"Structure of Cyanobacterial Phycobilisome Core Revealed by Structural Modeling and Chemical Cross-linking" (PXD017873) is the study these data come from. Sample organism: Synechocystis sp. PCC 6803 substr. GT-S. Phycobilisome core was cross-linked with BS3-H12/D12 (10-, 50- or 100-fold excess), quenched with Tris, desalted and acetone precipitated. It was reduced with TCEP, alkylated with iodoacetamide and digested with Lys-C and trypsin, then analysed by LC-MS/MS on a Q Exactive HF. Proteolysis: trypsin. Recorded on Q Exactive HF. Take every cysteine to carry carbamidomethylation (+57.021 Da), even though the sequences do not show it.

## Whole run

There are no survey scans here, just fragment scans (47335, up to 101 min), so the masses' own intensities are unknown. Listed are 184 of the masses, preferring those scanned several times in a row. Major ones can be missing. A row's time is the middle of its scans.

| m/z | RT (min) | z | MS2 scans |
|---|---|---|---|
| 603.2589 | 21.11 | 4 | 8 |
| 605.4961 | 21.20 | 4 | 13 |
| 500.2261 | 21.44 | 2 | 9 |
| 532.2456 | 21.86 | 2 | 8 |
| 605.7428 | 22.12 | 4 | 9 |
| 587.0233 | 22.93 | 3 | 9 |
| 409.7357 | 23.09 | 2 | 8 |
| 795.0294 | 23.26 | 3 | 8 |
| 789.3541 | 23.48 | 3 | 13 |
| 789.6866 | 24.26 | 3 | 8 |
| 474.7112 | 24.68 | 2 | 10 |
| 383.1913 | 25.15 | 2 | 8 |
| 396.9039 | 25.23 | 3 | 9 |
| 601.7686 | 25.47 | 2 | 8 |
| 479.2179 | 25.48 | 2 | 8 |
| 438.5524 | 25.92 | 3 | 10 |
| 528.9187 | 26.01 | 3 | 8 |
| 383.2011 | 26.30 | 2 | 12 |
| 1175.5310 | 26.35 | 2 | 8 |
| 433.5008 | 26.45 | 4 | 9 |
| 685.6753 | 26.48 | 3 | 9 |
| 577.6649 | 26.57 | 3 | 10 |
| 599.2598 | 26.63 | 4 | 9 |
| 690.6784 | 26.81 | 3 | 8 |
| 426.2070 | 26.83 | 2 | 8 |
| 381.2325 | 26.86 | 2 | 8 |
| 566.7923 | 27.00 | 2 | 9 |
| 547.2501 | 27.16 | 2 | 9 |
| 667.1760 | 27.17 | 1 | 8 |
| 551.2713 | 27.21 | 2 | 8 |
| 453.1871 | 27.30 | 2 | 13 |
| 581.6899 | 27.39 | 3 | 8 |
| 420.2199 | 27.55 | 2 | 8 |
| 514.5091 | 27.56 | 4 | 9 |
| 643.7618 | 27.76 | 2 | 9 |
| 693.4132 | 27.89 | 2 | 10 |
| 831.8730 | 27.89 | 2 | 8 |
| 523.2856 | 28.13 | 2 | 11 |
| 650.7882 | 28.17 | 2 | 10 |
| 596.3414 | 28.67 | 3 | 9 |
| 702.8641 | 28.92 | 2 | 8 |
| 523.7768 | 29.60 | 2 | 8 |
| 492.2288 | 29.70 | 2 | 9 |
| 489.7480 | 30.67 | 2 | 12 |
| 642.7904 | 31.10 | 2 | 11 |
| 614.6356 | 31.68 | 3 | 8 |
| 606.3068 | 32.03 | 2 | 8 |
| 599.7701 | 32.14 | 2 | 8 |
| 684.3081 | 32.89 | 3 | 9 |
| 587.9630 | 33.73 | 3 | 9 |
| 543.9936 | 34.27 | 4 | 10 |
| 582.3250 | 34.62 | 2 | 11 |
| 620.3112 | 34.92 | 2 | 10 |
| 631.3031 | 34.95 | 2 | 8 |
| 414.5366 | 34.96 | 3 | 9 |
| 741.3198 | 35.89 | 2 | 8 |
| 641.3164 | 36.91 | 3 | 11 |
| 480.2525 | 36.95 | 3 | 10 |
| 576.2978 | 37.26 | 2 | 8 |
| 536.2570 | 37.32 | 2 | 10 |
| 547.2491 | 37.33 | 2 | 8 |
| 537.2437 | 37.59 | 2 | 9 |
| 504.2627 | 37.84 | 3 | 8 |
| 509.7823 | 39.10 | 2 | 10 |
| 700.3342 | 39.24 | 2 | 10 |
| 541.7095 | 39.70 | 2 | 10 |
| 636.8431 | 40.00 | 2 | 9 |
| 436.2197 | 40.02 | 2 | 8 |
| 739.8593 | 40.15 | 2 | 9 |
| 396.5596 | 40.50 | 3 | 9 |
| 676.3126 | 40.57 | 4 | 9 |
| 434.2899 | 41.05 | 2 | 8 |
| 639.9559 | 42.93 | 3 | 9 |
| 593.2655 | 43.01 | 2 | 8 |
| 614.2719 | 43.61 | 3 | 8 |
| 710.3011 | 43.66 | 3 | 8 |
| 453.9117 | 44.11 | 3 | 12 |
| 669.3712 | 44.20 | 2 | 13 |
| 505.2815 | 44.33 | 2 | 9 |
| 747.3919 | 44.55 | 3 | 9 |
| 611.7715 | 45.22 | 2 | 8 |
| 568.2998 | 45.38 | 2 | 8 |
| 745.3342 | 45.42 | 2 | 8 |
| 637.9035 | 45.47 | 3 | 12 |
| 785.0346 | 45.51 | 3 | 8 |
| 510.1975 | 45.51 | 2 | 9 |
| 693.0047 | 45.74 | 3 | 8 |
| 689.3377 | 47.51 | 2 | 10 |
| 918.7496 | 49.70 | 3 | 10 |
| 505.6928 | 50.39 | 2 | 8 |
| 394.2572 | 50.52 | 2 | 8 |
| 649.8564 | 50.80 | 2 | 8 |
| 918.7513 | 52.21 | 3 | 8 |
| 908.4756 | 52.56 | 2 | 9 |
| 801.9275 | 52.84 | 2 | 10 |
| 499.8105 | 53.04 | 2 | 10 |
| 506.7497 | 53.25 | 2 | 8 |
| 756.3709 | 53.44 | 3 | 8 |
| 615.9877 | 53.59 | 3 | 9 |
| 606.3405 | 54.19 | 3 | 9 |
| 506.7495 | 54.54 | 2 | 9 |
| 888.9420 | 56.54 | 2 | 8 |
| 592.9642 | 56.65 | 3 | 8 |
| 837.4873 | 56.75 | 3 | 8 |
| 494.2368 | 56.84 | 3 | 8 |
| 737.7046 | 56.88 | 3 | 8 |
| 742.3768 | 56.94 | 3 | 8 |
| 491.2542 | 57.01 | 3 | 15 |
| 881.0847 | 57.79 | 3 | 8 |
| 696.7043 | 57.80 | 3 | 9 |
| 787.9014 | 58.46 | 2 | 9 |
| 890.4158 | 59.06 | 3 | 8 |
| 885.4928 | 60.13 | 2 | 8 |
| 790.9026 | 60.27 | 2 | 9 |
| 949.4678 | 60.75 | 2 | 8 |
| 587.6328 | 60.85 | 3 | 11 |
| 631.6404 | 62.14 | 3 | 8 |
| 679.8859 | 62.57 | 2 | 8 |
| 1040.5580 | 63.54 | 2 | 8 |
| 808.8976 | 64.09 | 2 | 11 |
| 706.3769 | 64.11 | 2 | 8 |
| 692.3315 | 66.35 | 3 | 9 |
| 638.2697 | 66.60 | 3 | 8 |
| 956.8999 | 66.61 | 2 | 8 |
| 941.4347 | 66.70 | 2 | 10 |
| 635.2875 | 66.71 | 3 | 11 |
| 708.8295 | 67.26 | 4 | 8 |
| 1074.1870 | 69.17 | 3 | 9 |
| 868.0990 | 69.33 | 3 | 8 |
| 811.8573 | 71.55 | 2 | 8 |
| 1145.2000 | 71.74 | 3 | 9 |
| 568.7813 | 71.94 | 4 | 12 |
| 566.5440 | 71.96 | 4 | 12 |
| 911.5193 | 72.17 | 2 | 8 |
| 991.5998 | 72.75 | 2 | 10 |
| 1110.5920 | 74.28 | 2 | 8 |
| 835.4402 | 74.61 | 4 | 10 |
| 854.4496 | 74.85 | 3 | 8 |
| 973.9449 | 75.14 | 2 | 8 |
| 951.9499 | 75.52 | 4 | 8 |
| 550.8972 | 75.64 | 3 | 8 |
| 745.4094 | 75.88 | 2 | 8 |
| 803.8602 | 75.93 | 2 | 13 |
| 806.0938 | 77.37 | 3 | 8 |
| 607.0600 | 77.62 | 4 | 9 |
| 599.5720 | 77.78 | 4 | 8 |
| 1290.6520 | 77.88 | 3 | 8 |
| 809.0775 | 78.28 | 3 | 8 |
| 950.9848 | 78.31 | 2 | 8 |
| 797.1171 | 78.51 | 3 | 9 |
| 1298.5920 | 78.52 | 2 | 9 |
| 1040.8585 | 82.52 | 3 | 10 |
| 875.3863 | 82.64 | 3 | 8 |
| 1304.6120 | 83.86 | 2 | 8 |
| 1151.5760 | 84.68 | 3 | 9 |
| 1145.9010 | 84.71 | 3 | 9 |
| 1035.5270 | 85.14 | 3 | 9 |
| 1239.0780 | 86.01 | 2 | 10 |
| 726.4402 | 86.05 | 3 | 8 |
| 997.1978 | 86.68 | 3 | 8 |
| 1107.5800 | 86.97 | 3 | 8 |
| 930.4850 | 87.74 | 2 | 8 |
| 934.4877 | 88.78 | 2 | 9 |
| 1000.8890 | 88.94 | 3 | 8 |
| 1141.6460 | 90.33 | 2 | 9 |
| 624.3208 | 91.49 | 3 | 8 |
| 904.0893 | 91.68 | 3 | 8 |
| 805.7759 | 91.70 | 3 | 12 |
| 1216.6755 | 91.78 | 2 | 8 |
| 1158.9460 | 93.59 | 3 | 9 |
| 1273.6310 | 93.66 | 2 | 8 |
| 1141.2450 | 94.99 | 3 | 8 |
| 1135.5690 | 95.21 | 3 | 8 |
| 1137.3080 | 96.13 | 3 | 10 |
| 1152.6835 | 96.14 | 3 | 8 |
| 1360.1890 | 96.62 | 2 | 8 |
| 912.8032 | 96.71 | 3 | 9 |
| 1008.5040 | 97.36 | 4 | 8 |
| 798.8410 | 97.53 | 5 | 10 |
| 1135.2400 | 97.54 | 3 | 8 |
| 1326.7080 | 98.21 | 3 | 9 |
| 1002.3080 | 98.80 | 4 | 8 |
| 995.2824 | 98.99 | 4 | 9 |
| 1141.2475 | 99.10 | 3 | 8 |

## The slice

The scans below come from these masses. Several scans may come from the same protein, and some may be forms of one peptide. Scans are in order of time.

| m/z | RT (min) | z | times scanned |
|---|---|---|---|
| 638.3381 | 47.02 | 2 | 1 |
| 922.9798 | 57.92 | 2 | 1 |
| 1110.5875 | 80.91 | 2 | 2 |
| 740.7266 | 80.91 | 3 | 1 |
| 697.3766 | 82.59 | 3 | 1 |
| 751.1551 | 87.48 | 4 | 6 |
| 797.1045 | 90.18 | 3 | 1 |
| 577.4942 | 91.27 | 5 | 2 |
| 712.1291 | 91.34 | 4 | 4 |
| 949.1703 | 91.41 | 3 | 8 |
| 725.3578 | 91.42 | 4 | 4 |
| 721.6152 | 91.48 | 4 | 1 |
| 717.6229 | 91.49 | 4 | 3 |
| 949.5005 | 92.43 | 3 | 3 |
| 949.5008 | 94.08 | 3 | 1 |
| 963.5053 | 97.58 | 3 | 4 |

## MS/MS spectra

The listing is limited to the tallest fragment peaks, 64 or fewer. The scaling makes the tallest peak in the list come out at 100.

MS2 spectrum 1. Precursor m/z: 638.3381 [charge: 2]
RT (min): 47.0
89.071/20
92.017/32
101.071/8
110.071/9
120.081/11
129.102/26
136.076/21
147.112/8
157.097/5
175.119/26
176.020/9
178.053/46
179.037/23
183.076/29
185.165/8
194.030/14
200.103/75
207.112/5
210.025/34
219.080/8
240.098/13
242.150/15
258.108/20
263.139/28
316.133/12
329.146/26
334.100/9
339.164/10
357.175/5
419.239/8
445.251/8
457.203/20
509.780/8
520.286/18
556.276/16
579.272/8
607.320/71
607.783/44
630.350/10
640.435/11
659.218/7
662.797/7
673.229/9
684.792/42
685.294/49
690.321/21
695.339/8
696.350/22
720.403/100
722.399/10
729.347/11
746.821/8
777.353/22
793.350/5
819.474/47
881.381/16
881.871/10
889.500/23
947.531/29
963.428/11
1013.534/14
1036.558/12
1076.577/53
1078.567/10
Peak assignments: 263.139 [y2 +PF]; 419.239 [y3 +R]; 520.286 [y4 +T]; 607.320 [y5 +S]; 720.403 [y6 +L]; 819.474 [y7 +V]; 947.531 [y8 +Q]; 1076.577 [y9 +E]; 200.103 [b2 +AQ]; 329.146 [b3 +E]; 457.203 [b4 +Q]; 556.276 [b5 +V]; 1013.534 [b9]; 183.076 [b2-NH3]; 240.098 [int(QE-H2O)]; 258.108 [int(QE)]; 339.164 [int(EQV-H2O)]; 357.175 [int(EQV)]; 101.071 [Imm-Q]; 120.081 [Imm-F]
Leading candidate: AQEQVLSTRPF
ID confidence: confident
Source protein: ATP synthase gamma chain (atpG, P17253)

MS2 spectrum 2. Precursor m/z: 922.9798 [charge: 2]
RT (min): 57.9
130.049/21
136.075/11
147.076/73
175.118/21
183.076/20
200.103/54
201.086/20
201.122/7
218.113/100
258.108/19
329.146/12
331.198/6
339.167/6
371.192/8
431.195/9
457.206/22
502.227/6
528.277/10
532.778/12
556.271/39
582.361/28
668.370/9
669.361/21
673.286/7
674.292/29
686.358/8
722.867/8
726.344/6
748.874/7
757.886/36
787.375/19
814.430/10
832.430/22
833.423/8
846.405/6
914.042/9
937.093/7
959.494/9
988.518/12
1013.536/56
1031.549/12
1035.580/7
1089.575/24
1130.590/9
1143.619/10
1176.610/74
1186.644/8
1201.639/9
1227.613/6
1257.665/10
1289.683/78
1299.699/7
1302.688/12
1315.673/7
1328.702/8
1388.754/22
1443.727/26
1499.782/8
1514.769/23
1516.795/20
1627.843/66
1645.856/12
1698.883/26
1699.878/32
Against scan 1, the neutral mass is about 569.28 Da heavier. The peaks in common include that scan's b2, b3, b4, b5 and b9. Shifted by that mass: that scan's y2 to 832.430 (y8 here), y3 to 988.518 (y9 here), y4 to 1089.575 (y10 here), y5 to 1176.610 (y11 here), y6 to 1289.683 (y12 here).
Peak assignments: 147.076 [y1 +Q]; 218.113 [y2 +A]; 331.198 [y3 +L]; 832.430 [y8]; 988.518 [y9 +R]; 1089.575 [y10 +T]; 1176.610 [y11 +S]; 1289.683 [y12 +L]; 1388.754 [y13 +V]; 1516.795 [y14 +Q]; 1645.856 [y15 +E]; 200.103 [b2 +AQ]; 329.146 [b3 +E]; 457.206 [b4 +Q]; 556.271 [b5 +V]; 669.361 [b6 +L]; 1013.536 [b9 +STR]; 1257.665 [b11 +PF]; 1328.702 [b12 +A]; 1443.727 [b13 +D]; 1514.769 [b14 +A]; 757.886 [b14(2+)]; 1627.843 [b15 +L]; 814.430 [b15(2+)]; 1698.883 [b16 +A]; 130.049 [y1-NH3]; 201.086 [y2-NH3]; 686.358 [y13-NH3(2+)]; 1499.782 [y14-NH3]; 183.076 [b2-NH3]; 748.874 [b14-H2O(2+)]; 528.277 [a5]; 201.122 [int(LS)]; 258.108 [int(QE)]; 371.192 [int(ADAL)]; 431.195 [int(PFAD)]; 502.227 [int(PFADA)]; 1699.878 [b16 13C]
Leading candidate: AQEQVLSTRPFADALAQ
ID confidence: confident
Source protein: ATP synthase gamma chain (atpG, P17253)

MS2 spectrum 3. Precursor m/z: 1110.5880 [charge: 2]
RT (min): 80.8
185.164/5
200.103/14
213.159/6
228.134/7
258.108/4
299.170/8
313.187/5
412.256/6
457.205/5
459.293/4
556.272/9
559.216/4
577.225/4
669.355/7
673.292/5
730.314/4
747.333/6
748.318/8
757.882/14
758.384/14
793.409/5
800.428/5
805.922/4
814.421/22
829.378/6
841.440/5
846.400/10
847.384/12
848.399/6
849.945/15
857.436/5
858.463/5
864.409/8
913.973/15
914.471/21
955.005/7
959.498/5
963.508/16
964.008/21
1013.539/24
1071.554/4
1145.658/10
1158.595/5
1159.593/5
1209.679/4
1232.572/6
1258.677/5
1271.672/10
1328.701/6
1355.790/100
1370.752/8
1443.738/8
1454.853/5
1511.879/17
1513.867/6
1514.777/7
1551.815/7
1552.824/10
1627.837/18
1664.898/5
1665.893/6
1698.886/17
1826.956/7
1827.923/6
Against scan 2, the neutral mass is about 375.22 Da heavier. Recurring here: that scan's b9, b12, b13, b14, b14(2+), b15, b15(2+) and b16. Moved by the same mass: scan 2's y11 to 1551.815 (y14 here), y12 to 1664.898 (y15 here).
Peak assignments: 963.508 [y9]; 1551.815 [y14]; 1664.898 [y15 +L]; 200.103 [b2 +AQ]; 457.205 [b4 +EQ]; 556.272 [b5 +V]; 669.355 [b6 +L]; 857.436 [b8 +ST]; 1013.539 [b9 +R]; 1328.701 [b12 +PFA]; 1443.738 [b13 +D]; 1514.777 [b14 +A]; 757.882 [b14(2+)]; 1627.837 [b15 +L]; 814.421 [b15(2+)]; 1698.886 [b16 +A]; 849.945 [b16(2+)]; 1826.956 [b17 +Q]; 913.973 [b17(2+)]; 805.922 [b15-NH3(2+)]; 841.440 [b16-NH3(2+)]; 955.005 [b18-NH3(2+)]; 258.108 [int(ADA)]; 299.170 [int(AQV)]; 313.187 [int(LAQ)]; 412.256 [int(LAQV)]; 758.384 [b14(2+) 13C]; 914.471 [b17(2+) 13C]; 1552.824 [y14 13C]; 1665.893 [y15 13C]
Leading candidate: AQEQVLSTRPFADALAQVLY
ID confidence: confident
Source protein: ATP synthase gamma chain (atpG, P17253)

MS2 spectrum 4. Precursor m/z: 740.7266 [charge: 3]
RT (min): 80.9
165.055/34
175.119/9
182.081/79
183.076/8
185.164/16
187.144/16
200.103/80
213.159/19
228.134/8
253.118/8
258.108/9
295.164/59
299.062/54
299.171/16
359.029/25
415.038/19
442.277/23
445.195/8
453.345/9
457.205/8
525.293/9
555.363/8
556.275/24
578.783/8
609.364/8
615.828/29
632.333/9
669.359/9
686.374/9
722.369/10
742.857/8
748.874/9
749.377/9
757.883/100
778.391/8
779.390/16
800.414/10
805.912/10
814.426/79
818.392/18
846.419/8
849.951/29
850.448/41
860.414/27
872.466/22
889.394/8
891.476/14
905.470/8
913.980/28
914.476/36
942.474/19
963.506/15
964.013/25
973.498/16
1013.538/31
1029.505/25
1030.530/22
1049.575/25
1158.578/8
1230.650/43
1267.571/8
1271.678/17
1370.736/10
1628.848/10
Same neutral mass as scan 3, at another charge and at about the same time. The peaks in common include scan 3's b5, b6, b9, b14(2+), b15(2+), b16(2+), b17(2+) and y9.
Peak assignments: 182.081 [y1 +Y]; 295.164 [y2 +L]; 963.506 [y9]; 200.103 [b2 +AQ]; 457.205 [b4 +EQ]; 556.275 [b5 +V]; 669.359 [b6 +L]; 1013.538 [b9 +STR]; 722.369 [b13(2+)]; 757.883 [b14(2+) +A]; 814.426 [b15(2+) +L]; 849.951 [b16(2+) +A]; 913.980 [b17(2+) +Q]; 183.076 [b2-NH3]; 748.874 [b14-H2O(2+)]; 749.377 [b14-NH3(2+)]; 805.912 [b15-NH3(2+)]; 905.470 [b17-NH3(2+)]; 185.164 [int(VL-CO)]; 213.159 [int(VL)]; 228.134 [int(QV)]; 258.108 [int(QE)]; 299.171 [int(AQV)]; 850.448 [b16(2+) 13C]; 914.476 [b17(2+) 13C]
Leading candidate: AQEQVLSTRPFADALAQVLY
ID confidence: confident
Source protein: ATP synthase gamma chain (atpG, P17253)

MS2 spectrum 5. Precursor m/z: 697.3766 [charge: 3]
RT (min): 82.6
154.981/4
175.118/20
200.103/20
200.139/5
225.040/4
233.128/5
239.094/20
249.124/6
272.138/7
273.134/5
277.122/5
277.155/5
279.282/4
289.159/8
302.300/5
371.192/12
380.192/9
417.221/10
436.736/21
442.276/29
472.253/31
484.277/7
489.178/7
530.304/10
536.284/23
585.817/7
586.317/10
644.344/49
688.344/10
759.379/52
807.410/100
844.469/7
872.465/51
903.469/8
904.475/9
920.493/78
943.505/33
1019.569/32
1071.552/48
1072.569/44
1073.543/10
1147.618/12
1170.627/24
Peak assignments: 175.118 [y1 +R]; 289.159 [y2 +N]; 417.221 [y3 +Q]; 530.304 [y4 +L]; 644.344 [y5 +N]; 807.410 [y6 +Y]; 920.493 [y7 +L]; 1019.569 [y8 +V]; 1147.618 [y9 +Q]; 688.344 [b6]; 759.379 [b7 +A]; 380.192 [b7(2+)]; 872.465 [b8 +L]; 436.736 [b8(2+)]; 943.505 [b9 +A]; 472.253 [b9(2+)]; 1071.552 [b10 +Q]; 536.284 [b10(2+)]; 1170.627 [b11 +V]; 585.817 [b11(2+)]; 272.138 [y2-NH3]; 903.469 [y7-NH3]; 371.192 [b7-H2O(2+)]; 844.469 [a8]; 200.103 [int(AQ)]; 277.155 [int(LY)]; 904.475 [y7-NH3 13C]
Leading candidate: TRPFADALAQVLYNLQNR
ID confidence: confident
Source protein: ATP synthase gamma chain (atpG, P17253)

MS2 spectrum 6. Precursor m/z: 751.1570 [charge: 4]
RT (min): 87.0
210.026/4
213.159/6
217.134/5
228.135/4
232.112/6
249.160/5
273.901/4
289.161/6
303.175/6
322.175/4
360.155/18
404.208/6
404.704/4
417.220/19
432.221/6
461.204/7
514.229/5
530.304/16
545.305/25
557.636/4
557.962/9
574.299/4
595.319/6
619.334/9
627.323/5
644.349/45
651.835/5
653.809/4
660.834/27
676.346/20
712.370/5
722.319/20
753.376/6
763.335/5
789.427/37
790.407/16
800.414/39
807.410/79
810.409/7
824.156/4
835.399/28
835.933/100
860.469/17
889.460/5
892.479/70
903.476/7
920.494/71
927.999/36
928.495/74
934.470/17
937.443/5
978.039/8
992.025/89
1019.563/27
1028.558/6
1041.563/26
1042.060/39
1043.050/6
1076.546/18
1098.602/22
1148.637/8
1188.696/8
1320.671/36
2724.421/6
Relative to scan 5, this peptide measures about 911.49 Da heavier. Recurring here: scan 5's y2, y3, y4, y5, y6, y7 and y8. Shifted by that mass, divided by the ion's charge: scan 5's b7(2+) to 835.933 (b15(2+) here), b8(2+) to 892.479 (b16(2+) here), b9(2+) to 927.999 (b17(2+) here), b10(2+) to 992.025 (b18(2+) here), b11(2+) to 1041.563 (b19(2+) here).
Peak assignments: 289.161 [y2 +NR]; 417.220 [y3 +Q]; 530.304 [y4 +L]; 644.349 [y5 +N]; 807.410 [y6 +Y]; 404.208 [y6(2+)]; 920.494 [y7 +L]; 1019.563 [y8 +V]; 712.370 [b6]; 800.414 [b14(2+)]; 835.933 [b15(2+) +A]; 892.479 [b16(2+) +L]; 595.319 [b16(3+)]; 927.999 [b17(2+) +A]; 992.025 [b18(2+) +Q]; 1041.563 [b19(2+) +V]; 627.323 [y5-NH3]; 903.476 [y7-NH3]; 213.159 [int(VL)]; 228.135 [int(QV)]; 928.495 [b17(2+) 13C]; 1042.060 [b19(2+) 13C]
Leading candidate: RAQEQVLSTRPFADALAQVLYNLQNR
ID confidence: probable
Source protein: ATP synthase gamma chain (atpG, P17253)

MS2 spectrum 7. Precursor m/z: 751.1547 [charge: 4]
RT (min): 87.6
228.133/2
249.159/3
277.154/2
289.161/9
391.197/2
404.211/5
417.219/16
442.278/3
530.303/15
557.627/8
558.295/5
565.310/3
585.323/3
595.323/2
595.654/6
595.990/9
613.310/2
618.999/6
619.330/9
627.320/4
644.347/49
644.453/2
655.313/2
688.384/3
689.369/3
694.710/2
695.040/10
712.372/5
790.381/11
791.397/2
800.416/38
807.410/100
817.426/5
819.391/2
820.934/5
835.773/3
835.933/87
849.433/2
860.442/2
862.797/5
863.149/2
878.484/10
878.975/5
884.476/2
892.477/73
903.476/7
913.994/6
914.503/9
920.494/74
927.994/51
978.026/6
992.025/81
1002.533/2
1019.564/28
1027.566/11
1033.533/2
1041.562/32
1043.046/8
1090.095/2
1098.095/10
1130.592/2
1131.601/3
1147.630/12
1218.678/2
Same precursor as scan 6. The peaks in common include that scan's y2, y3, y4, y5, y6, y6(2+), y7 and y8.
Peak assignments: 289.161 [y2 +NR]; 417.219 [y3 +Q]; 530.303 [y4 +L]; 644.347 [y5 +N]; 807.410 [y6 +Y]; 404.211 [y6(2+)]; 920.494 [y7 +L]; 1019.564 [y8 +V]; 1147.630 [y9 +Q]; 613.310 [b5]; 712.372 [b6 +V]; 585.323 [b10(2+)]; 800.416 [b14(2+)]; 835.933 [b15(2+) +A]; 557.627 [b15(3+)]; 892.477 [b16(2+) +L]; 595.323 [b16(3+)]; 927.994 [b17(2+) +A]; 618.999 [b17(3+)]; 992.025 [b18(2+) +Q]; 1041.562 [b19(2+) +V]; 694.710 [b19(3+)]; 1098.095 [b20(2+) +L]; 627.320 [y5-NH3]; 790.381 [y6-NH3]; 903.476 [y7-NH3]; 1002.533 [y8-NH3]; 1130.592 [y9-NH3]; 228.133 [int(QV)]; 249.159 [int(LY-CO)]; 277.154 [int(LY)]; 391.197 [int(LYN)]; 619.330 [b17(3+) 13C]; 1131.601 [y9-NH3 13C]
Leading candidate: RAQEQVLSTRPFADALAQVLYNLQNR
ID confidence: confident
Source protein: ATP synthase gamma chain (atpG, P17253)

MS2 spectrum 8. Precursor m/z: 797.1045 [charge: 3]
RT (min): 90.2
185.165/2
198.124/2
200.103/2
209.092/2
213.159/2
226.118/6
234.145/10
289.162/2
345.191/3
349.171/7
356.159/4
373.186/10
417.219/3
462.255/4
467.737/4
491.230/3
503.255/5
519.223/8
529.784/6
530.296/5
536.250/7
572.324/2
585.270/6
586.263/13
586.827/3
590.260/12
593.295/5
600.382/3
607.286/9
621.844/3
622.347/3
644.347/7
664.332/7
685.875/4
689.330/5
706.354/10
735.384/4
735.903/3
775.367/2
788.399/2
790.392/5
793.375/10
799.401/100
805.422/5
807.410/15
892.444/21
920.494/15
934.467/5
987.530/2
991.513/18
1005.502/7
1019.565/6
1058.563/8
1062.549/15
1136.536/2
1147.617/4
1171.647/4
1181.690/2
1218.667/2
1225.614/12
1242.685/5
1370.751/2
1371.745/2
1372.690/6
Compared with scan 5, the neutral mass is about 299.18 Da heavier. The peaks in common include that scan's y2, y3, y5, y6, y7, y8 and y9. Shifted by that mass, divided by the ion's charge: that scan's b6 to 987.530 (b9 here), b7 to 1058.563 (b10 here), b7(2+) to 529.784 (b10(2+) here), b8 to 1171.647 (b11 here), b9 to 1242.685 (b12 here).
Peak assignments: 289.162 [y2 +NR]; 417.219 [y3 +Q]; 644.347 [y5 +NL]; 807.410 [y6 +Y]; 920.494 [y7 +L]; 1019.565 [y8 +V]; 1147.617 [y9 +Q]; 1218.667 [y10 +A]; 213.159 [b2 +VL]; 987.530 [b9]; 1058.563 [b10 +A]; 529.784 [b10(2+)]; 1171.647 [b11 +L]; 1242.685 [b12 +A]; 621.844 [b12(2+)]; 1370.751 [b13 +Q]; 685.875 [b13(2+)]; 790.392 [y6-NH3]; 185.165 [a2]; 622.347 [b12(2+) 13C]; 1371.745 [b13 13C]
Leading candidate: VLSTRPFADALAQVLYNLQNR
ID confidence: confident
Source protein: ATP synthase gamma chain (atpG, P17253)

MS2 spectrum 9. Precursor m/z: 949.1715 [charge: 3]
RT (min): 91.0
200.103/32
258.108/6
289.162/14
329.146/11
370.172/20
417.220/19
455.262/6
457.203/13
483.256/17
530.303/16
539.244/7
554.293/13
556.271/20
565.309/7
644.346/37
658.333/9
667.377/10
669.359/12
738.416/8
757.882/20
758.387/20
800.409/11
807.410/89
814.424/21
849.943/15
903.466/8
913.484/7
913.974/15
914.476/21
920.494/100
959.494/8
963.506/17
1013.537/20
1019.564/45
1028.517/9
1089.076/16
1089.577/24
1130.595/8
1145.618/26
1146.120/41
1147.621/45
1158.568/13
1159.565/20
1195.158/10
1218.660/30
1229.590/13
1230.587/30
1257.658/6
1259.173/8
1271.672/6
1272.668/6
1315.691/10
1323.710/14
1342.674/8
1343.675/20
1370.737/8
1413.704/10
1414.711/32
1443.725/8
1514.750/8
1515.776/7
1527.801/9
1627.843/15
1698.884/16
Relative to scan 7, this peptide measures about 156.10 Da lighter. Recurring here: scan 7's y2, y3, y4, y5, y6, y7, y8 and y9. Shifted by that mass, divided by the ion's charge: that scan's b5 to 457.203 (b4 here), b6 to 556.271 (b5 here), b15(2+) to 757.882 (b14(2+) here), b16(2+) to 814.424 (b15(2+) here), b17(2+) to 849.943 (b16(2+) here).
Peak assignments: 289.162 [y2 +NR]; 417.220 [y3 +Q]; 530.303 [y4 +L]; 644.346 [y5 +N]; 807.410 [y6 +Y]; 920.494 [y7 +L]; 1019.564 [y8 +V]; 1147.621 [y9 +Q]; 1218.660 [y10 +A]; 1089.076 [y19(2+)]; 1145.618 [y20(2+) +L]; 1195.158 [y21(2+) +V]; 1259.173 [y22(2+) +Q]; 1323.710 [y23(2+) +E]; 200.103 [b2 +AQ]; 329.146 [b3 +E]; 457.203 [b4 +Q]; 556.271 [b5 +V]; 669.359 [b6 +L]; 1013.537 [b9 +STR]; 1257.658 [b11 +PF]; 1443.725 [b13 +AD]; 1514.750 [b14 +A]; 757.882 [b14(2+)]; 1627.843 [b15 +L]; 814.424 [b15(2+)]; 1698.884 [b16 +A]; 849.943 [b16(2+)]; 913.974 [b17(2+) +Q]; 963.506 [b18(2+) +V]; 903.466 [y7-NH3]; 1130.595 [y9-NH3]; 539.244 [b5-NH3]; 258.108 [int(QE)]; 758.387 [b14(2+) 13C]; 914.476 [b17(2+) 13C]; 1089.577 [y19(2+) 13C]; 1146.120 [y20(2+) 13C]
Leading candidate: AQEQVLSTRPFADALAQVLYNLQNR
ID confidence: confident
Source protein: ATP synthase gamma chain (atpG, P17253)

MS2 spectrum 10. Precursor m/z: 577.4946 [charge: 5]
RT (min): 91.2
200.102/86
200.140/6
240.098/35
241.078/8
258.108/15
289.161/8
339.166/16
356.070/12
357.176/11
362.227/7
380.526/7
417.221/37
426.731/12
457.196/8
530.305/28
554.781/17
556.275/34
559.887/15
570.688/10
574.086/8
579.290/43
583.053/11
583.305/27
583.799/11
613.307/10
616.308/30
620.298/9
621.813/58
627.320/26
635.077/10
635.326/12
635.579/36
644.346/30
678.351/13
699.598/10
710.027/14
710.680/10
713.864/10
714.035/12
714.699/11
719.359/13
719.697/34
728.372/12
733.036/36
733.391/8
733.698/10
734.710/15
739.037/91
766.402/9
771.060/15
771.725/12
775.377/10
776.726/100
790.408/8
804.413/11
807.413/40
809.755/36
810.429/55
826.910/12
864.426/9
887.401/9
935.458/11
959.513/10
Peak assignments: 289.161 [y2 +NR]; 417.221 [y3 +Q]; 530.305 [y4 +L]; 644.346 [y5 +N]; 807.413 [y6 +Y]; 710.027 [y18(3+)]; 739.037 [y19(3+) +S]; 776.726 [y20(3+) +L]; 809.755 [y21(3+) +V]; 200.102 [b2 +AQ]; 556.275 [b5 +EQV]; 627.320 [y5-NH3]; 574.086 [p-NH3(5+)]; 240.098 [int(QE-H2O)]; 258.108 [int(QE)]; 339.166 [int(EQV-H2O)]; 357.176 [int(EQV)]
Leading candidate: AQEQVLSTRPFADALAQVLYNLQNR, carrying a calcium ion in place of two protons (+37.947 Da) at an undetermined site
ID confidence: possible
Source protein: ATP synthase gamma chain (atpG, P17253), if the peptide is right

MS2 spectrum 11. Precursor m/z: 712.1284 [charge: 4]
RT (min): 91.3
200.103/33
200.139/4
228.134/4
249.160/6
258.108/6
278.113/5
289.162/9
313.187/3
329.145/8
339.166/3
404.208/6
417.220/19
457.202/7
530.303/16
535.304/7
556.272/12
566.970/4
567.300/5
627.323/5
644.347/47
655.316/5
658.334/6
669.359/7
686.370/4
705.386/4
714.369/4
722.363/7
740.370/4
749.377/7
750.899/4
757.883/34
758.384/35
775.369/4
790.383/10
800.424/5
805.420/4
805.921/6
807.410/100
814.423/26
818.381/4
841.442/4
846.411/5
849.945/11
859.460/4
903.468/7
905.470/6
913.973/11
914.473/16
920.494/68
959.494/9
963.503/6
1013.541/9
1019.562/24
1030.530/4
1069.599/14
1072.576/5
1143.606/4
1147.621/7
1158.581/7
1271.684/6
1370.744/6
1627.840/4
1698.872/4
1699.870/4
Same neutral mass as scan 9, in a different charge state and at about the same time. Shared peaks include that scan's y2, y3, y4, y5, y6, y7, y8 and y9.
Peak assignments: 289.162 [y2 +NR]; 417.220 [y3 +Q]; 530.303 [y4 +L]; 644.347 [y5 +N]; 807.410 [y6 +Y]; 404.208 [y6(2+)]; 920.494 [y7 +L]; 1019.562 [y8 +V]; 1147.621 [y9 +Q]; 200.103 [b2 +AQ]; 329.145 [b3 +E]; 457.202 [b4 +Q]; 556.272 [b5 +V]; 669.359 [b6 +L]; 1013.541 [b9 +STR]; 722.363 [b13(2+)]; 757.883 [b14(2+) +A]; 1627.840 [b15 +L]; 814.423 [b15(2+)]; 1698.872 [b16 +A]; 849.945 [b16(2+)]; 913.973 [b17(2+) +Q]; 963.503 [b18(2+) +V]; 627.323 [y5-NH3]; 790.383 [y6-NH3]; 903.468 [y7-NH3]; 750.899 [y13-NH3(2+)]; 859.460 [y15-H2O(2+)]; 749.377 [b14-NH3(2+)]; 805.420 [b15-H2O(2+)]; 200.139 [int(QV-CO)]; 228.134 [int(QV)]; 258.108 [int(QE)]; 278.113 [int(YN)]; 313.187 [int(LAQ)]; 758.384 [b14(2+) 13C]; 805.921 [b15-H2O(2+) 13C]; 914.473 [b17(2+) 13C]; 1699.870 [b16 13C]
Leading candidate: AQEQVLSTRPFADALAQVLYNLQNR
ID confidence: confident
Source protein: ATP synthase gamma chain (atpG, P17253)

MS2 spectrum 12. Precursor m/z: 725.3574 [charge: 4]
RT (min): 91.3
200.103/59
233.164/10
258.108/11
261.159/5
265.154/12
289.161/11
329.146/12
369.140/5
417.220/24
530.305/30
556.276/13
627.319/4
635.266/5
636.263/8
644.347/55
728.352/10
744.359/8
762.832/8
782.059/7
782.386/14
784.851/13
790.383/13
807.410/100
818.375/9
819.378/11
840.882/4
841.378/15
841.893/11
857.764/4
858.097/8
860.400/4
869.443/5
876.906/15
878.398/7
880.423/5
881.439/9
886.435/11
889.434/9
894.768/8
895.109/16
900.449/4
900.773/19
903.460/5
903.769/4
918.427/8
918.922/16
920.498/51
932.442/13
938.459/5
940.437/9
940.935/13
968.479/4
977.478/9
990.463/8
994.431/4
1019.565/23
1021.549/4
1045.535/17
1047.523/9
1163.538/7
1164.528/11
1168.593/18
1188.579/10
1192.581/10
Peak assignments: 289.161 [y2 +NR]; 417.220 [y3 +Q]; 530.305 [y4 +L]; 644.347 [y5 +N]; 807.410 [y6 +Y]; 920.498 [y7 +L]; 1019.565 [y8 +V]; 900.449 [y23(3+)]; 200.103 [b2 +AQ]; 329.146 [b3 +E]; 556.276 [b5 +QV]; 840.882 [b15(2+)]; 940.437 [b17(2+) +AQ]; 627.319 [y5-NH3]; 790.383 [y6-NH3]; 903.460 [y7-NH3]; 258.108 [int(QE)]; 940.935 [b17(2+) 13C]
Leading candidate: AQEQVLSTRPFADALAQVLYNLQNR and an iron(III) ion in place of three protons (+52.911 Da), position not fixed by the fragments
ID confidence: possible
Source protein: ATP synthase gamma chain (atpG, P17253), if the peptide is right

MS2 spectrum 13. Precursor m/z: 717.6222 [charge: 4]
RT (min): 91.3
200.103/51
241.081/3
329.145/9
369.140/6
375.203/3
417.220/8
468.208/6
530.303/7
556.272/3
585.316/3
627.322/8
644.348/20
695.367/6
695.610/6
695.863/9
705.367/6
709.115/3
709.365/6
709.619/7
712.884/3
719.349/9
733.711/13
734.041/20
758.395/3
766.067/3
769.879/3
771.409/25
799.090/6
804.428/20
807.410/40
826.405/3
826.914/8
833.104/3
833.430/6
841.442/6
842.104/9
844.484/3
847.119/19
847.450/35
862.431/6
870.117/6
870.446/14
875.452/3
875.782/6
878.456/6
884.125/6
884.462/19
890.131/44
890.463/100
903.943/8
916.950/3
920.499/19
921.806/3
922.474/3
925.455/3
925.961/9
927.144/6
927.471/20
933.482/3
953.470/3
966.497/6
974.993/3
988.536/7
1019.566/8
Peak assignments: none made
Leading candidate: unidentified

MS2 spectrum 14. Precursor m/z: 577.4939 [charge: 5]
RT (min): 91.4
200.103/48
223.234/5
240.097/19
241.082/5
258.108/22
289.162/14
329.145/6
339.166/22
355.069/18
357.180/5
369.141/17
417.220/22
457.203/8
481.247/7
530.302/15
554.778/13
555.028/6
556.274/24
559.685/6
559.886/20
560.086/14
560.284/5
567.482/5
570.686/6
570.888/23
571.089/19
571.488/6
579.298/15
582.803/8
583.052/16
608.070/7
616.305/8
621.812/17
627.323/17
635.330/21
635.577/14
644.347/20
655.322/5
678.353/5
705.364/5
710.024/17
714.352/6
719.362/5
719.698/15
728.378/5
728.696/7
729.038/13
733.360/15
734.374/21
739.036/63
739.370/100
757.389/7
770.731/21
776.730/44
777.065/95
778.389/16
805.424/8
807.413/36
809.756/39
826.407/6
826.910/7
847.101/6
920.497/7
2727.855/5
Against scan 9, the neutral mass is about 37.94 Da heavier. Shared peaks include scan 9's b4, b5, y2, y3, y4, y5, y6 and y7.
Peak assignments: 289.162 [y2 +NR]; 417.220 [y3 +Q]; 530.302 [y4 +L]; 644.347 [y5 +N]; 807.413 [y6 +Y]; 920.497 [y7 +L]; 778.389 [y13(2+)]; 710.024 [y18(3+)]; 739.036 [y19(3+) +S]; 776.730 [y20(3+) +L]; 809.756 [y21(3+) +V]; 200.103 [b2 +AQ]; 329.145 [b3 +E]; 457.203 [b4 +Q]; 556.274 [b5 +V]; 627.323 [y5-NH3]; 739.370 [b7-NH3]; 240.097 [int(QE-H2O)]; 258.108 [int(QE)]; 339.166 [int(EQV-H2O)]; 357.180 [int(EQV)]; 777.065 [y20(3+) 13C]
Leading candidate: AQEQVLSTRPFADALAQVLYNLQNR and a calcium ion in place of two protons (+37.947 Da), position not fixed by the fragments
ID confidence: probable
Source protein: ATP synthase gamma chain (atpG, P17253)

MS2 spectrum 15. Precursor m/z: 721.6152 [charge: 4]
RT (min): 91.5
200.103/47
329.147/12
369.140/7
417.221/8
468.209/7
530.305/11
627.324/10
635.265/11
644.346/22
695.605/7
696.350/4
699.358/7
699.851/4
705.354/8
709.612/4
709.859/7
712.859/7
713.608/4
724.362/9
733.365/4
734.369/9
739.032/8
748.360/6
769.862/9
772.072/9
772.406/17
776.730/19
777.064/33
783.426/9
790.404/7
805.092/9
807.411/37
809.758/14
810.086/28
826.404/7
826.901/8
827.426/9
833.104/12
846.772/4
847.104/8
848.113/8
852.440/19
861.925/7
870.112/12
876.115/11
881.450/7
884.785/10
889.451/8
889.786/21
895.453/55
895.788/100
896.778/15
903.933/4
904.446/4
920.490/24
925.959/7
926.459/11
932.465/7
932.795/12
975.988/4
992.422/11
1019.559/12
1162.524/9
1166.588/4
Peak assignments: 417.221 [y3 +QNR]; 530.305 [y4 +L]; 644.346 [y5 +N]; 807.411 [y6 +Y]; 920.490 [y7 +L]; 1019.559 [y8 +V]; 739.032 [y19(3+)]; 776.730 [y20(3+) +L]; 809.758 [y21(3+) +V]; 852.440 [y22(3+) +Q]; 895.453 [y23(3+) +E]; 200.103 [b2 +AQ]; 329.147 [b3 +E]; 627.324 [y5-NH3]; 769.862 [y13-NH3(2+)]; 777.064 [y20(3+) 13C]; 810.086 [y21(3+) 13C]; 895.788 [y23(3+) 13C]
Leading candidate: AQEQVLSTRPFADALAQVLYNLQNR and a calcium ion in place of two protons (+37.947 Da), position not fixed by the fragments
ID confidence: possible
Source protein: ATP synthase gamma chain (atpG, P17253), if the peptide is right

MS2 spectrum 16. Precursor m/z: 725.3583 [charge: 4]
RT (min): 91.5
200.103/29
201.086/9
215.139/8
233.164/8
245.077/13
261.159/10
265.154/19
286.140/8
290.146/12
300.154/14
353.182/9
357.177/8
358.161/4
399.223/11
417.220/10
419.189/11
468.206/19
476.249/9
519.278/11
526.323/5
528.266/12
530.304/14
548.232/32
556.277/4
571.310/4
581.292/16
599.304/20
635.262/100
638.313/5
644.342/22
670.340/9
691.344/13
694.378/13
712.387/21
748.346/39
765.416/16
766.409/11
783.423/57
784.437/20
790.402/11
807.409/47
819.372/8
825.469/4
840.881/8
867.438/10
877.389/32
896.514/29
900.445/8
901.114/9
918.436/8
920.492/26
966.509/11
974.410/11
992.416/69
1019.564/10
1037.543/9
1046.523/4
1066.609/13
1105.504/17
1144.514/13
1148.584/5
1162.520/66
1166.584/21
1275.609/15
Peak assignments: 417.220 [y3 +QNR]; 530.304 [y4 +L]; 644.342 [y5 +N]; 807.409 [y6 +Y]; 920.492 [y7 +L]; 1019.564 [y8 +V]; 900.445 [y23(3+)]; 200.103 [b2 +AQ]; 556.277 [b5 +EQV]; 840.881 [b15(2+)]
Leading candidate: AQEQVLSTRPFADALAQVLYNLQNR and an iron(III) ion in place of three protons (+52.911 Da), position not fixed by the fragments
ID confidence: possible
Source protein: ATP synthase gamma chain (atpG, P17253), if the peptide is right

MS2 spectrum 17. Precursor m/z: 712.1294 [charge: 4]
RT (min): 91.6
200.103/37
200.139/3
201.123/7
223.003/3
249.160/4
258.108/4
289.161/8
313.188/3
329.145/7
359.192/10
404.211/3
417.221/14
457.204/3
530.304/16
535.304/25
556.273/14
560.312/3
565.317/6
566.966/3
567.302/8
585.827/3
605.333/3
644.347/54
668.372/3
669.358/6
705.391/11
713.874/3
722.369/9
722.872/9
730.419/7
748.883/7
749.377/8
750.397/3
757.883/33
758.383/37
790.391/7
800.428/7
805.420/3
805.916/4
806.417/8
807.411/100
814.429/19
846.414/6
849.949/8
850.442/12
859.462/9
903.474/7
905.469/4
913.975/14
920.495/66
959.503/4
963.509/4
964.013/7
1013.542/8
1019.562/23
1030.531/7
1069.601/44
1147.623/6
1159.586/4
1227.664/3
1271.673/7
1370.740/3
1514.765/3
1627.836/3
Same precursor as scan 11 and at about the same time. Shared peaks include that scan's y3, y4, y5, y6, y6(2+), y7, y8 and y9.
Peak assignments: 289.161 [y2 +NR]; 417.221 [y3 +Q]; 530.304 [y4 +L]; 644.347 [y5 +N]; 807.411 [y6 +Y]; 404.211 [y6(2+)]; 920.495 [y7 +L]; 1019.562 [y8 +V]; 1147.623 [y9 +Q]; 200.103 [b2 +AQ]; 329.145 [b3 +E]; 457.204 [b4 +Q]; 556.273 [b5 +V]; 669.358 [b6 +L]; 1013.542 [b9 +STR]; 722.369 [b13(2+)]; 1514.765 [b14 +A]; 757.883 [b14(2+)]; 1627.836 [b15 +L]; 814.429 [b15(2+)]; 849.949 [b16(2+) +A]; 913.975 [b17(2+) +Q]; 963.509 [b18(2+) +V]; 790.391 [y6-NH3]; 903.474 [y7-NH3]; 750.397 [y13-H2O(2+)]; 859.462 [y15-H2O(2+)]; 748.883 [b14-H2O(2+)]; 749.377 [b14-NH3(2+)]; 805.420 [b15-H2O(2+)]; 805.916 [b15-NH3(2+)]; 905.469 [b17-NH3(2+)]; 201.123 [int(LS)]; 258.108 [int(QE)]; 313.188 [int(LAQ)]; 722.872 [b13(2+) 13C]; 758.383 [b14(2+) 13C]; 964.013 [b18(2+) 13C]
Leading candidate: AQEQVLSTRPFADALAQVLYNLQNR
ID confidence: confident
Source protein: ATP synthase gamma chain (atpG, P17253)

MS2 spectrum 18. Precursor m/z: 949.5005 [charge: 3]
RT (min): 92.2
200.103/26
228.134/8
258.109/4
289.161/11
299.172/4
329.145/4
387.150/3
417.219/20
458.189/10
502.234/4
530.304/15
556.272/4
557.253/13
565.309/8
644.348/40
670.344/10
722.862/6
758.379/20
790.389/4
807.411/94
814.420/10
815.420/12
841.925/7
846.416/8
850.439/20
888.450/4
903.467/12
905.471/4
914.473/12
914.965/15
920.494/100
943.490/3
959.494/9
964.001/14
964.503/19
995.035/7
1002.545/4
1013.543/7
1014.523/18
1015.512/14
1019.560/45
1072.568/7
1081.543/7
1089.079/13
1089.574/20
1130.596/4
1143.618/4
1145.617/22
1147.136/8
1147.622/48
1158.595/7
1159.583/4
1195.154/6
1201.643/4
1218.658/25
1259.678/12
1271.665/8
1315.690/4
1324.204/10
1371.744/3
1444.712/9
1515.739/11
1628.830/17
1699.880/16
Relative to scan 9, the neutral mass is about 0.99 Da heavier. The peaks in common include scan 9's y6, y7, y8, y9, y10, y19(2+), y20(2+) and y21(2+). Shifted by that mass: scan 9's b4 to 458.189, b5 to 557.253, b6 to 670.344, b9 to 1014.523, b13 to 1444.712.
Peak assignments: 289.161 [y2 +NR]; 417.219 [y3 +Q]; 530.304 [y4 +L]; 644.348 [y5 +N]; 807.411 [y6 +Y]; 920.494 [y7 +L]; 1019.560 [y8 +V]; 1147.622 [y9 +Q]; 1218.658 [y10 +A]; 995.035 [y17(2+)]; 1089.079 [y19(2+) +ST]; 1145.617 [y20(2+) +L]; 1195.154 [y21(2+) +V]; 1259.678 [y22(2+) +Q(deam)]; 1324.204 [y23(2+) +E]; 200.103 [b2 +AQ]; 329.145 [b3 +E]; 458.189 [b4 +Q(deam)]; 557.253 [b5 +V]; 670.344 [b6 +L]; 1014.523 [b9 +STR]; 1444.712 [b13]; 722.862 [b13(2+)]; 1515.739 [b14 +A]; 758.379 [b14(2+)]; 1628.830 [b15 +L]; 1699.880 [b16 +A]; 850.439 [b16(2+)]; 914.473 [b17(2+) +Q]; 964.001 [b18(2+) +V]; 790.389 [y6-NH3]; 903.467 [y7-NH3]; 1002.545 [y8-NH3]; 1130.596 [y9-NH3]; 1201.643 [y10-NH3]; 1315.690 [y23-NH3(2+)]; 841.925 [b16-NH3(2+)]; 905.471 [b17-H2O(2+)]; 943.490 [p-H2O(3+)]; 228.134 [int(QV)]; 258.109 [int(QE)]; 299.172 [int(AQV)]; 387.150 [int(QEQ(deam))]; 502.234 [int(PFADA)]; 964.503 [b18(2+) 13C]; 1089.574 [y19(2+) 13C]
Leading candidate: AQEQ(deam)VLSTRPFADALAQVLYNLQNR
ID confidence: confident
Source protein: ATP synthase gamma chain (atpG, P17253)

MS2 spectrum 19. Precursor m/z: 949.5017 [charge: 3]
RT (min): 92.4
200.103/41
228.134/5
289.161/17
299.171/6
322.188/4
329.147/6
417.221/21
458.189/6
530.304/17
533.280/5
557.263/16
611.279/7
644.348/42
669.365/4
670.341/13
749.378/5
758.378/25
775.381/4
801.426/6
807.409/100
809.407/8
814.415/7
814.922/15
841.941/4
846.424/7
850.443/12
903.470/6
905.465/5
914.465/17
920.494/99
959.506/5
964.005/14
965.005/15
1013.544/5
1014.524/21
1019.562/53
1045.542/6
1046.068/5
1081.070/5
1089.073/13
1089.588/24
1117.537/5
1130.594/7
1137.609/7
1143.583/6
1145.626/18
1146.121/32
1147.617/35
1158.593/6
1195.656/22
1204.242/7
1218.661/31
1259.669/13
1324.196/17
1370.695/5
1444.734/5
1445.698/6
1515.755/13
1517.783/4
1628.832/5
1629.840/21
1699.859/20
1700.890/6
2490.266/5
Same precursor as scan 18 and at about the same time. Recurring here: scan 18's y7, y8, y9, y10, y19(2+), y20(2+), y22(2+) and y23(2+).
Peak assignments: 289.161 [y2 +NR]; 417.221 [y3 +Q]; 530.304 [y4 +L]; 644.348 [y5 +N]; 807.409 [y6 +Y]; 920.494 [y7 +L]; 1019.562 [y8 +V]; 1147.617 [y9 +Q]; 1218.661 [y10 +A]; 1517.783 [y13 +DAL]; 1089.073 [y19(2+)]; 1145.626 [y20(2+) +L]; 1259.669 [y22(2+) +Q(deam)V]; 1324.196 [y23(2+) +E]; 200.103 [b2 +AQ]; 329.147 [b3 +E]; 458.189 [b4 +Q(deam)]; 557.263 [b5 +V]; 670.341 [b6 +L]; 1014.524 [b9 +STR]; 1515.755 [b14]; 758.378 [b14(2+)]; 1628.832 [b15 +L]; 814.922 [b15(2+)]; 1699.859 [b16 +A]; 850.443 [b16(2+)]; 914.465 [b17(2+) +Q]; 964.005 [b18(2+) +V]; 903.470 [y7-NH3]; 1130.594 [y9-NH3]; 749.378 [b14-H2O(2+)]; 905.465 [b17-H2O(2+)]; 228.134 [int(QV)]; 299.171 [int(AQV)]; 1146.121 [y20(2+) 13C]
Leading candidate: AQEQ(deam)VLSTRPFADALAQVLYNLQNR
ID confidence: confident
Source protein: ATP synthase gamma chain (atpG, P17253)

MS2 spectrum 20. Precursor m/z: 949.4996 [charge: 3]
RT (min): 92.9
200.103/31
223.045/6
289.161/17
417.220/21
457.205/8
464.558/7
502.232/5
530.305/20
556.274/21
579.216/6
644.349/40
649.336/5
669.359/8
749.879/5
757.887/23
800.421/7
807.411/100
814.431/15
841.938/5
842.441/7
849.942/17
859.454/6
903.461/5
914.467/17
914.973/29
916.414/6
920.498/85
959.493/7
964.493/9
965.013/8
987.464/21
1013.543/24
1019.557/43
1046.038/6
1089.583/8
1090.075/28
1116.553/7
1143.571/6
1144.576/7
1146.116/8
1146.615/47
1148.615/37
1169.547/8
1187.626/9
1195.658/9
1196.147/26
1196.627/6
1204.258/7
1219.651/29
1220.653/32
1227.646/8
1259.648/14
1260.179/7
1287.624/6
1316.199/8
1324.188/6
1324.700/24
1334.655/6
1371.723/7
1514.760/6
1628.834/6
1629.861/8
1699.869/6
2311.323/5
Same precursor as scan 18. A modification may sit on another residue here, which would move the fragments between the two sites. Recurring here: that scan's y2, y3, y4, y5, y6, y7, y8 and y23(2+).
Peak assignments: 289.161 [y2 +NR]; 417.220 [y3 +Q]; 530.305 [y4 +L]; 644.349 [y5 +N]; 807.411 [y6 +Y]; 920.498 [y7 +L]; 1019.557 [y8 +V]; 1148.615 [y9 +Q(deam)]; 1219.651 [y10 +A]; 1046.038 [y18(2+)]; 1089.583 [y19(2+) +S]; 1146.116 [y20(2+) +L]; 1195.658 [y21(2+) +V]; 1324.188 [y23(2+) +EQ]; 200.103 [b2 +AQ]; 457.205 [b4 +EQ]; 556.274 [b5 +V]; 669.359 [b6 +L]; 1013.543 [b9 +STR]; 1514.760 [b14]; 757.887 [b14(2+)]; 814.431 [b15(2+) +L]; 849.942 [b16(2+) +A]; 914.467 [b17(2+) +Q(deam)]; 903.461 [y7-NH3]; 502.232 [int(PFADA)]; 914.973 [b17(2+) 13C]; 1220.653 [y10 13C]
Leading candidate: AQEQVLSTRPFADALAQ(deam)VLYNLQNR
ID confidence: confident
Source protein: ATP synthase gamma chain (atpG, P17253)

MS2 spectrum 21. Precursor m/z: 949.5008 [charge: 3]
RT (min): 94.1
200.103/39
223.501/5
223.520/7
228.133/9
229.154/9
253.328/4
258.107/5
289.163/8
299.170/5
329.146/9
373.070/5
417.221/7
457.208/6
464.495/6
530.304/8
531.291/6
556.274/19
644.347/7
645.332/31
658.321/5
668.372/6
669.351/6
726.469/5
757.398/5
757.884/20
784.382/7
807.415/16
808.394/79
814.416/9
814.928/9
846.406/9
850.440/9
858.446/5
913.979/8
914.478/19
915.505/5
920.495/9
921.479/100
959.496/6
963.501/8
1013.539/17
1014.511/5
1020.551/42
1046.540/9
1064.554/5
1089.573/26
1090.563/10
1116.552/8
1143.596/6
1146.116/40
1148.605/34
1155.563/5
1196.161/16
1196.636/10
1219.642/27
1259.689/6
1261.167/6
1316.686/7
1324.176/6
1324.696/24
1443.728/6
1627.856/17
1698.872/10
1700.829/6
The same precursor as scan 18, but 2 min later. A modification may sit on another residue here, which would move the fragments between the two sites. Recurring here: that scan's b2, b3, y2, y3, y4, y22(2+) and y23(2+).
Peak assignments: 289.163 [y2 +NR]; 417.221 [y3 +Q]; 530.304 [y4 +L]; 645.332 [y5 +N(deam)]; 808.394 [y6 +Y]; 921.479 [y7 +L]; 1020.551 [y8 +V]; 1148.605 [y9 +Q]; 1219.642 [y10 +A]; 1089.573 [y19(2+)]; 1146.116 [y20(2+) +L]; 1259.689 [y22(2+) +QV]; 1324.176 [y23(2+) +E]; 200.103 [b2 +AQ]; 329.146 [b3 +E]; 457.208 [b4 +Q]; 556.274 [b5 +V]; 669.351 [b6 +L]; 1013.539 [b9 +STR]; 1443.728 [b13]; 757.884 [b14(2+) +A]; 1627.856 [b15 +L]; 814.416 [b15(2+)]; 1698.872 [b16 +A]; 913.979 [b17(2+) +Q]; 963.501 [b18(2+) +V]; 228.133 [int(QV)]; 258.107 [int(QE)]; 299.170 [int(AQV)]
Leading candidate: AQEQVLSTRPFADALAQVLYN(deam)LQNR
ID confidence: probable
Source protein: ATP synthase gamma chain (atpG, P17253)

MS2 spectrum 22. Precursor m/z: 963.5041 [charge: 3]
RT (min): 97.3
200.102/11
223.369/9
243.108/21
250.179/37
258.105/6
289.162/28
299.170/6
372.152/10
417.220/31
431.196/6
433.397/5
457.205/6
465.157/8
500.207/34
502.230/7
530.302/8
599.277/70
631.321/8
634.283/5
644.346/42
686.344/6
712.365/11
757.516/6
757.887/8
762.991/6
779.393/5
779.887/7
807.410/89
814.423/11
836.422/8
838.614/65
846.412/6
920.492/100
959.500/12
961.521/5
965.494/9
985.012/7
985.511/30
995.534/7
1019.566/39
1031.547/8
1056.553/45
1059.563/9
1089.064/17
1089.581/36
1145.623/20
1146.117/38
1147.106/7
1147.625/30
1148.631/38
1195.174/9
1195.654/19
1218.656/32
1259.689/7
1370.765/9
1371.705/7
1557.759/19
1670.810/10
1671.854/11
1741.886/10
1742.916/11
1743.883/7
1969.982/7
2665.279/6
Compared with scan 9, this peptide measures about 43.00 Da heavier. The peaks in common include that scan's y6, y7, y8, y9, y10, y19(2+), y20(2+) and y21(2+). Shifted by that mass: that scan's b2 to 243.108, b3 to 372.152, b4 to 500.207, b5 to 599.277, b6 to 712.365.
Peak assignments: 289.162 [y2 +NR]; 417.220 [y3 +Q]; 530.302 [y4 +L]; 644.346 [y5 +N]; 807.410 [y6 +Y]; 920.492 [y7 +L]; 1019.566 [y8 +V]; 1147.625 [y9 +Q]; 1218.656 [y10 +A]; 1089.064 [y19(2+)]; 1145.623 [y20(2+) +L]; 1195.174 [y21(2+) +V]; 243.108 [b2 +(carb)-AQ]; 372.152 [b3 +E]; 500.207 [b4 +Q]; 599.277 [b5 +V]; 712.365 [b6 +L]; 1056.553 [b9 +STR]; 1371.705 [b12 +PFA]; 686.344 [b12(2+)]; 1557.759 [b14 +DA]; 779.393 [b14(2+)]; 1741.886 [b16 +LA]; 985.012 [b18(2+) +QV]; 200.102 [int(AQ)]; 299.170 [int(AQV)]; 431.196 [int(PFAD)]; 502.230 [int(PFADA)]; 1146.117 [y20(2+) 13C]; 1148.631 [y9 13C]
Leading candidate: (carb)-AQEQVLSTRPFADALAQVLYNLQNR
ID confidence: likely
Source protein: ATP synthase gamma chain (atpG, P17253), if the peptide is right

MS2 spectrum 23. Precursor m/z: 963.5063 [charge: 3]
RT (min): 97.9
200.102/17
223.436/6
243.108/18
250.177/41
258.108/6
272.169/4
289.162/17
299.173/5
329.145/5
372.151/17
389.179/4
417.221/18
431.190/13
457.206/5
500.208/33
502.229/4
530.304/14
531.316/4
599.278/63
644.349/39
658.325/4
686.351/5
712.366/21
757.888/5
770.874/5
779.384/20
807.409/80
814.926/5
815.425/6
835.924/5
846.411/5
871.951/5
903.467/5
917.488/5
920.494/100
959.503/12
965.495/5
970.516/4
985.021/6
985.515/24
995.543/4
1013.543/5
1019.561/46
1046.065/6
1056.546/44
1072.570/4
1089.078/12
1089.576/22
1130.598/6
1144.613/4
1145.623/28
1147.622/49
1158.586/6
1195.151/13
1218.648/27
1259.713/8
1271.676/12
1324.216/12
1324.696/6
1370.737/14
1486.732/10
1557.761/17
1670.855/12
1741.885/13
Compared with scan 9, this peptide measures about 43.00 Da heavier. The peaks in common include that scan's y6, y7, y8, y9, y10, y19(2+), y20(2+) and y21(2+). Shifted by that mass: scan 9's b2 to 243.108, b3 to 372.151, b4 to 500.208, b5 to 599.278, b6 to 712.366.
Peak assignments: 289.162 [y2 +NR]; 417.221 [y3 +Q]; 530.304 [y4 +L]; 644.349 [y5 +N]; 807.409 [y6 +Y]; 920.494 [y7 +L]; 1019.561 [y8 +V]; 1147.622 [y9 +Q]; 1218.648 [y10 +A]; 1089.078 [y19(2+)]; 1145.623 [y20(2+) +L]; 1195.151 [y21(2+) +V]; 243.108 [b2 +(carb)-AQ]; 372.151 [b3 +E]; 500.208 [b4 +Q]; 599.278 [b5 +V]; 712.366 [b6 +L]; 1056.546 [b9 +STR]; 686.351 [b12(2+) +PFA]; 1486.732 [b13 +D]; 1557.761 [b14 +A]; 779.384 [b14(2+)]; 1670.855 [b15 +L]; 835.924 [b15(2+)]; 1741.885 [b16 +A]; 985.021 [b18(2+) +QV]; 903.467 [y7-NH3]; 1130.598 [y9-NH3]; 770.874 [b14-NH3(2+)]; 200.102 [int(AQ)]; 258.108 [int(QE)]; 299.173 [int(AQV)]; 431.190 [int(PFAD)]; 502.229 [int(PFADA)]; 1089.576 [y19(2+) 13C]
Leading candidate: (carb)-AQEQVLSTRPFADALAQVLYNLQNR
ID confidence: likely
Source protein: ATP synthase gamma chain (atpG, P17253), if the peptide is right

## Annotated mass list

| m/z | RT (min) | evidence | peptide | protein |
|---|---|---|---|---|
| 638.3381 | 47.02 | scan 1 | AQEQVLSTRPF | atpG |
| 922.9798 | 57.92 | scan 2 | AQEQVLSTRPFADALAQ | atpG |
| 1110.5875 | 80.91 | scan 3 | AQEQVLSTRPFADALAQVLY | atpG |
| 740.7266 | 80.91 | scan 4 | AQEQVLSTRPFADALAQVLY | atpG |
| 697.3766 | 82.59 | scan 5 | TRPFADALAQVLYNLQNR | atpG |
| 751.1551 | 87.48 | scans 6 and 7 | RAQEQVLSTRPFADALAQVLYNLQNR | atpG |
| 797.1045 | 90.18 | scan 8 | VLSTRPFADALAQVLYNLQNR | atpG |
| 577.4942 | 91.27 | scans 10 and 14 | AQEQVLSTRPFADALAQVLYNLQNR plus a calcium ion in place of two protons (+37.947 Da), site not determined | atpG |
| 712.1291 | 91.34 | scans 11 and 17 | AQEQVLSTRPFADALAQVLYNLQNR | atpG |
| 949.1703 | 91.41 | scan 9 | AQEQVLSTRPFADALAQVLYNLQNR | atpG |
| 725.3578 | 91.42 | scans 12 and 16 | AQEQVLSTRPFADALAQVLYNLQNR + an iron(III) ion in place of three protons (+52.911 Da) (site open) (only a guess) | atpG, if the peptide is right |
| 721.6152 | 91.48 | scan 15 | AQEQVLSTRPFADALAQVLYNLQNR and a calcium ion in place of two protons (+37.947 Da), position not fixed by the fragments (only a guess) | atpG, if the peptide is right |
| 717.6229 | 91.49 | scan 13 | no label | - |
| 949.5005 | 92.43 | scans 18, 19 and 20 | AQEQ(deam)VLSTRPFADALAQVLYNLQNR | atpG |
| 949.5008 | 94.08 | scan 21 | AQEQVLSTRPFADALAQVLYN(deam)LQNR | atpG |
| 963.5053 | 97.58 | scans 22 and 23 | (carb)-AQEQVLSTRPFADALAQVLYNLQNR (uncertain) | atpG, if the peptide is right |

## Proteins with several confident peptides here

- Scans 1, 2, 3, 4, 5, 6, 7, 8, 9, 11, 14, 17, 18, 19, 20 and 21: 7 peptides of ATP synthase gamma chain (atpG, P17253). These scans cover residues 34-59 of its 314 residues. Scans 10, 12, 15, 16, 22 and 23 may belong here too.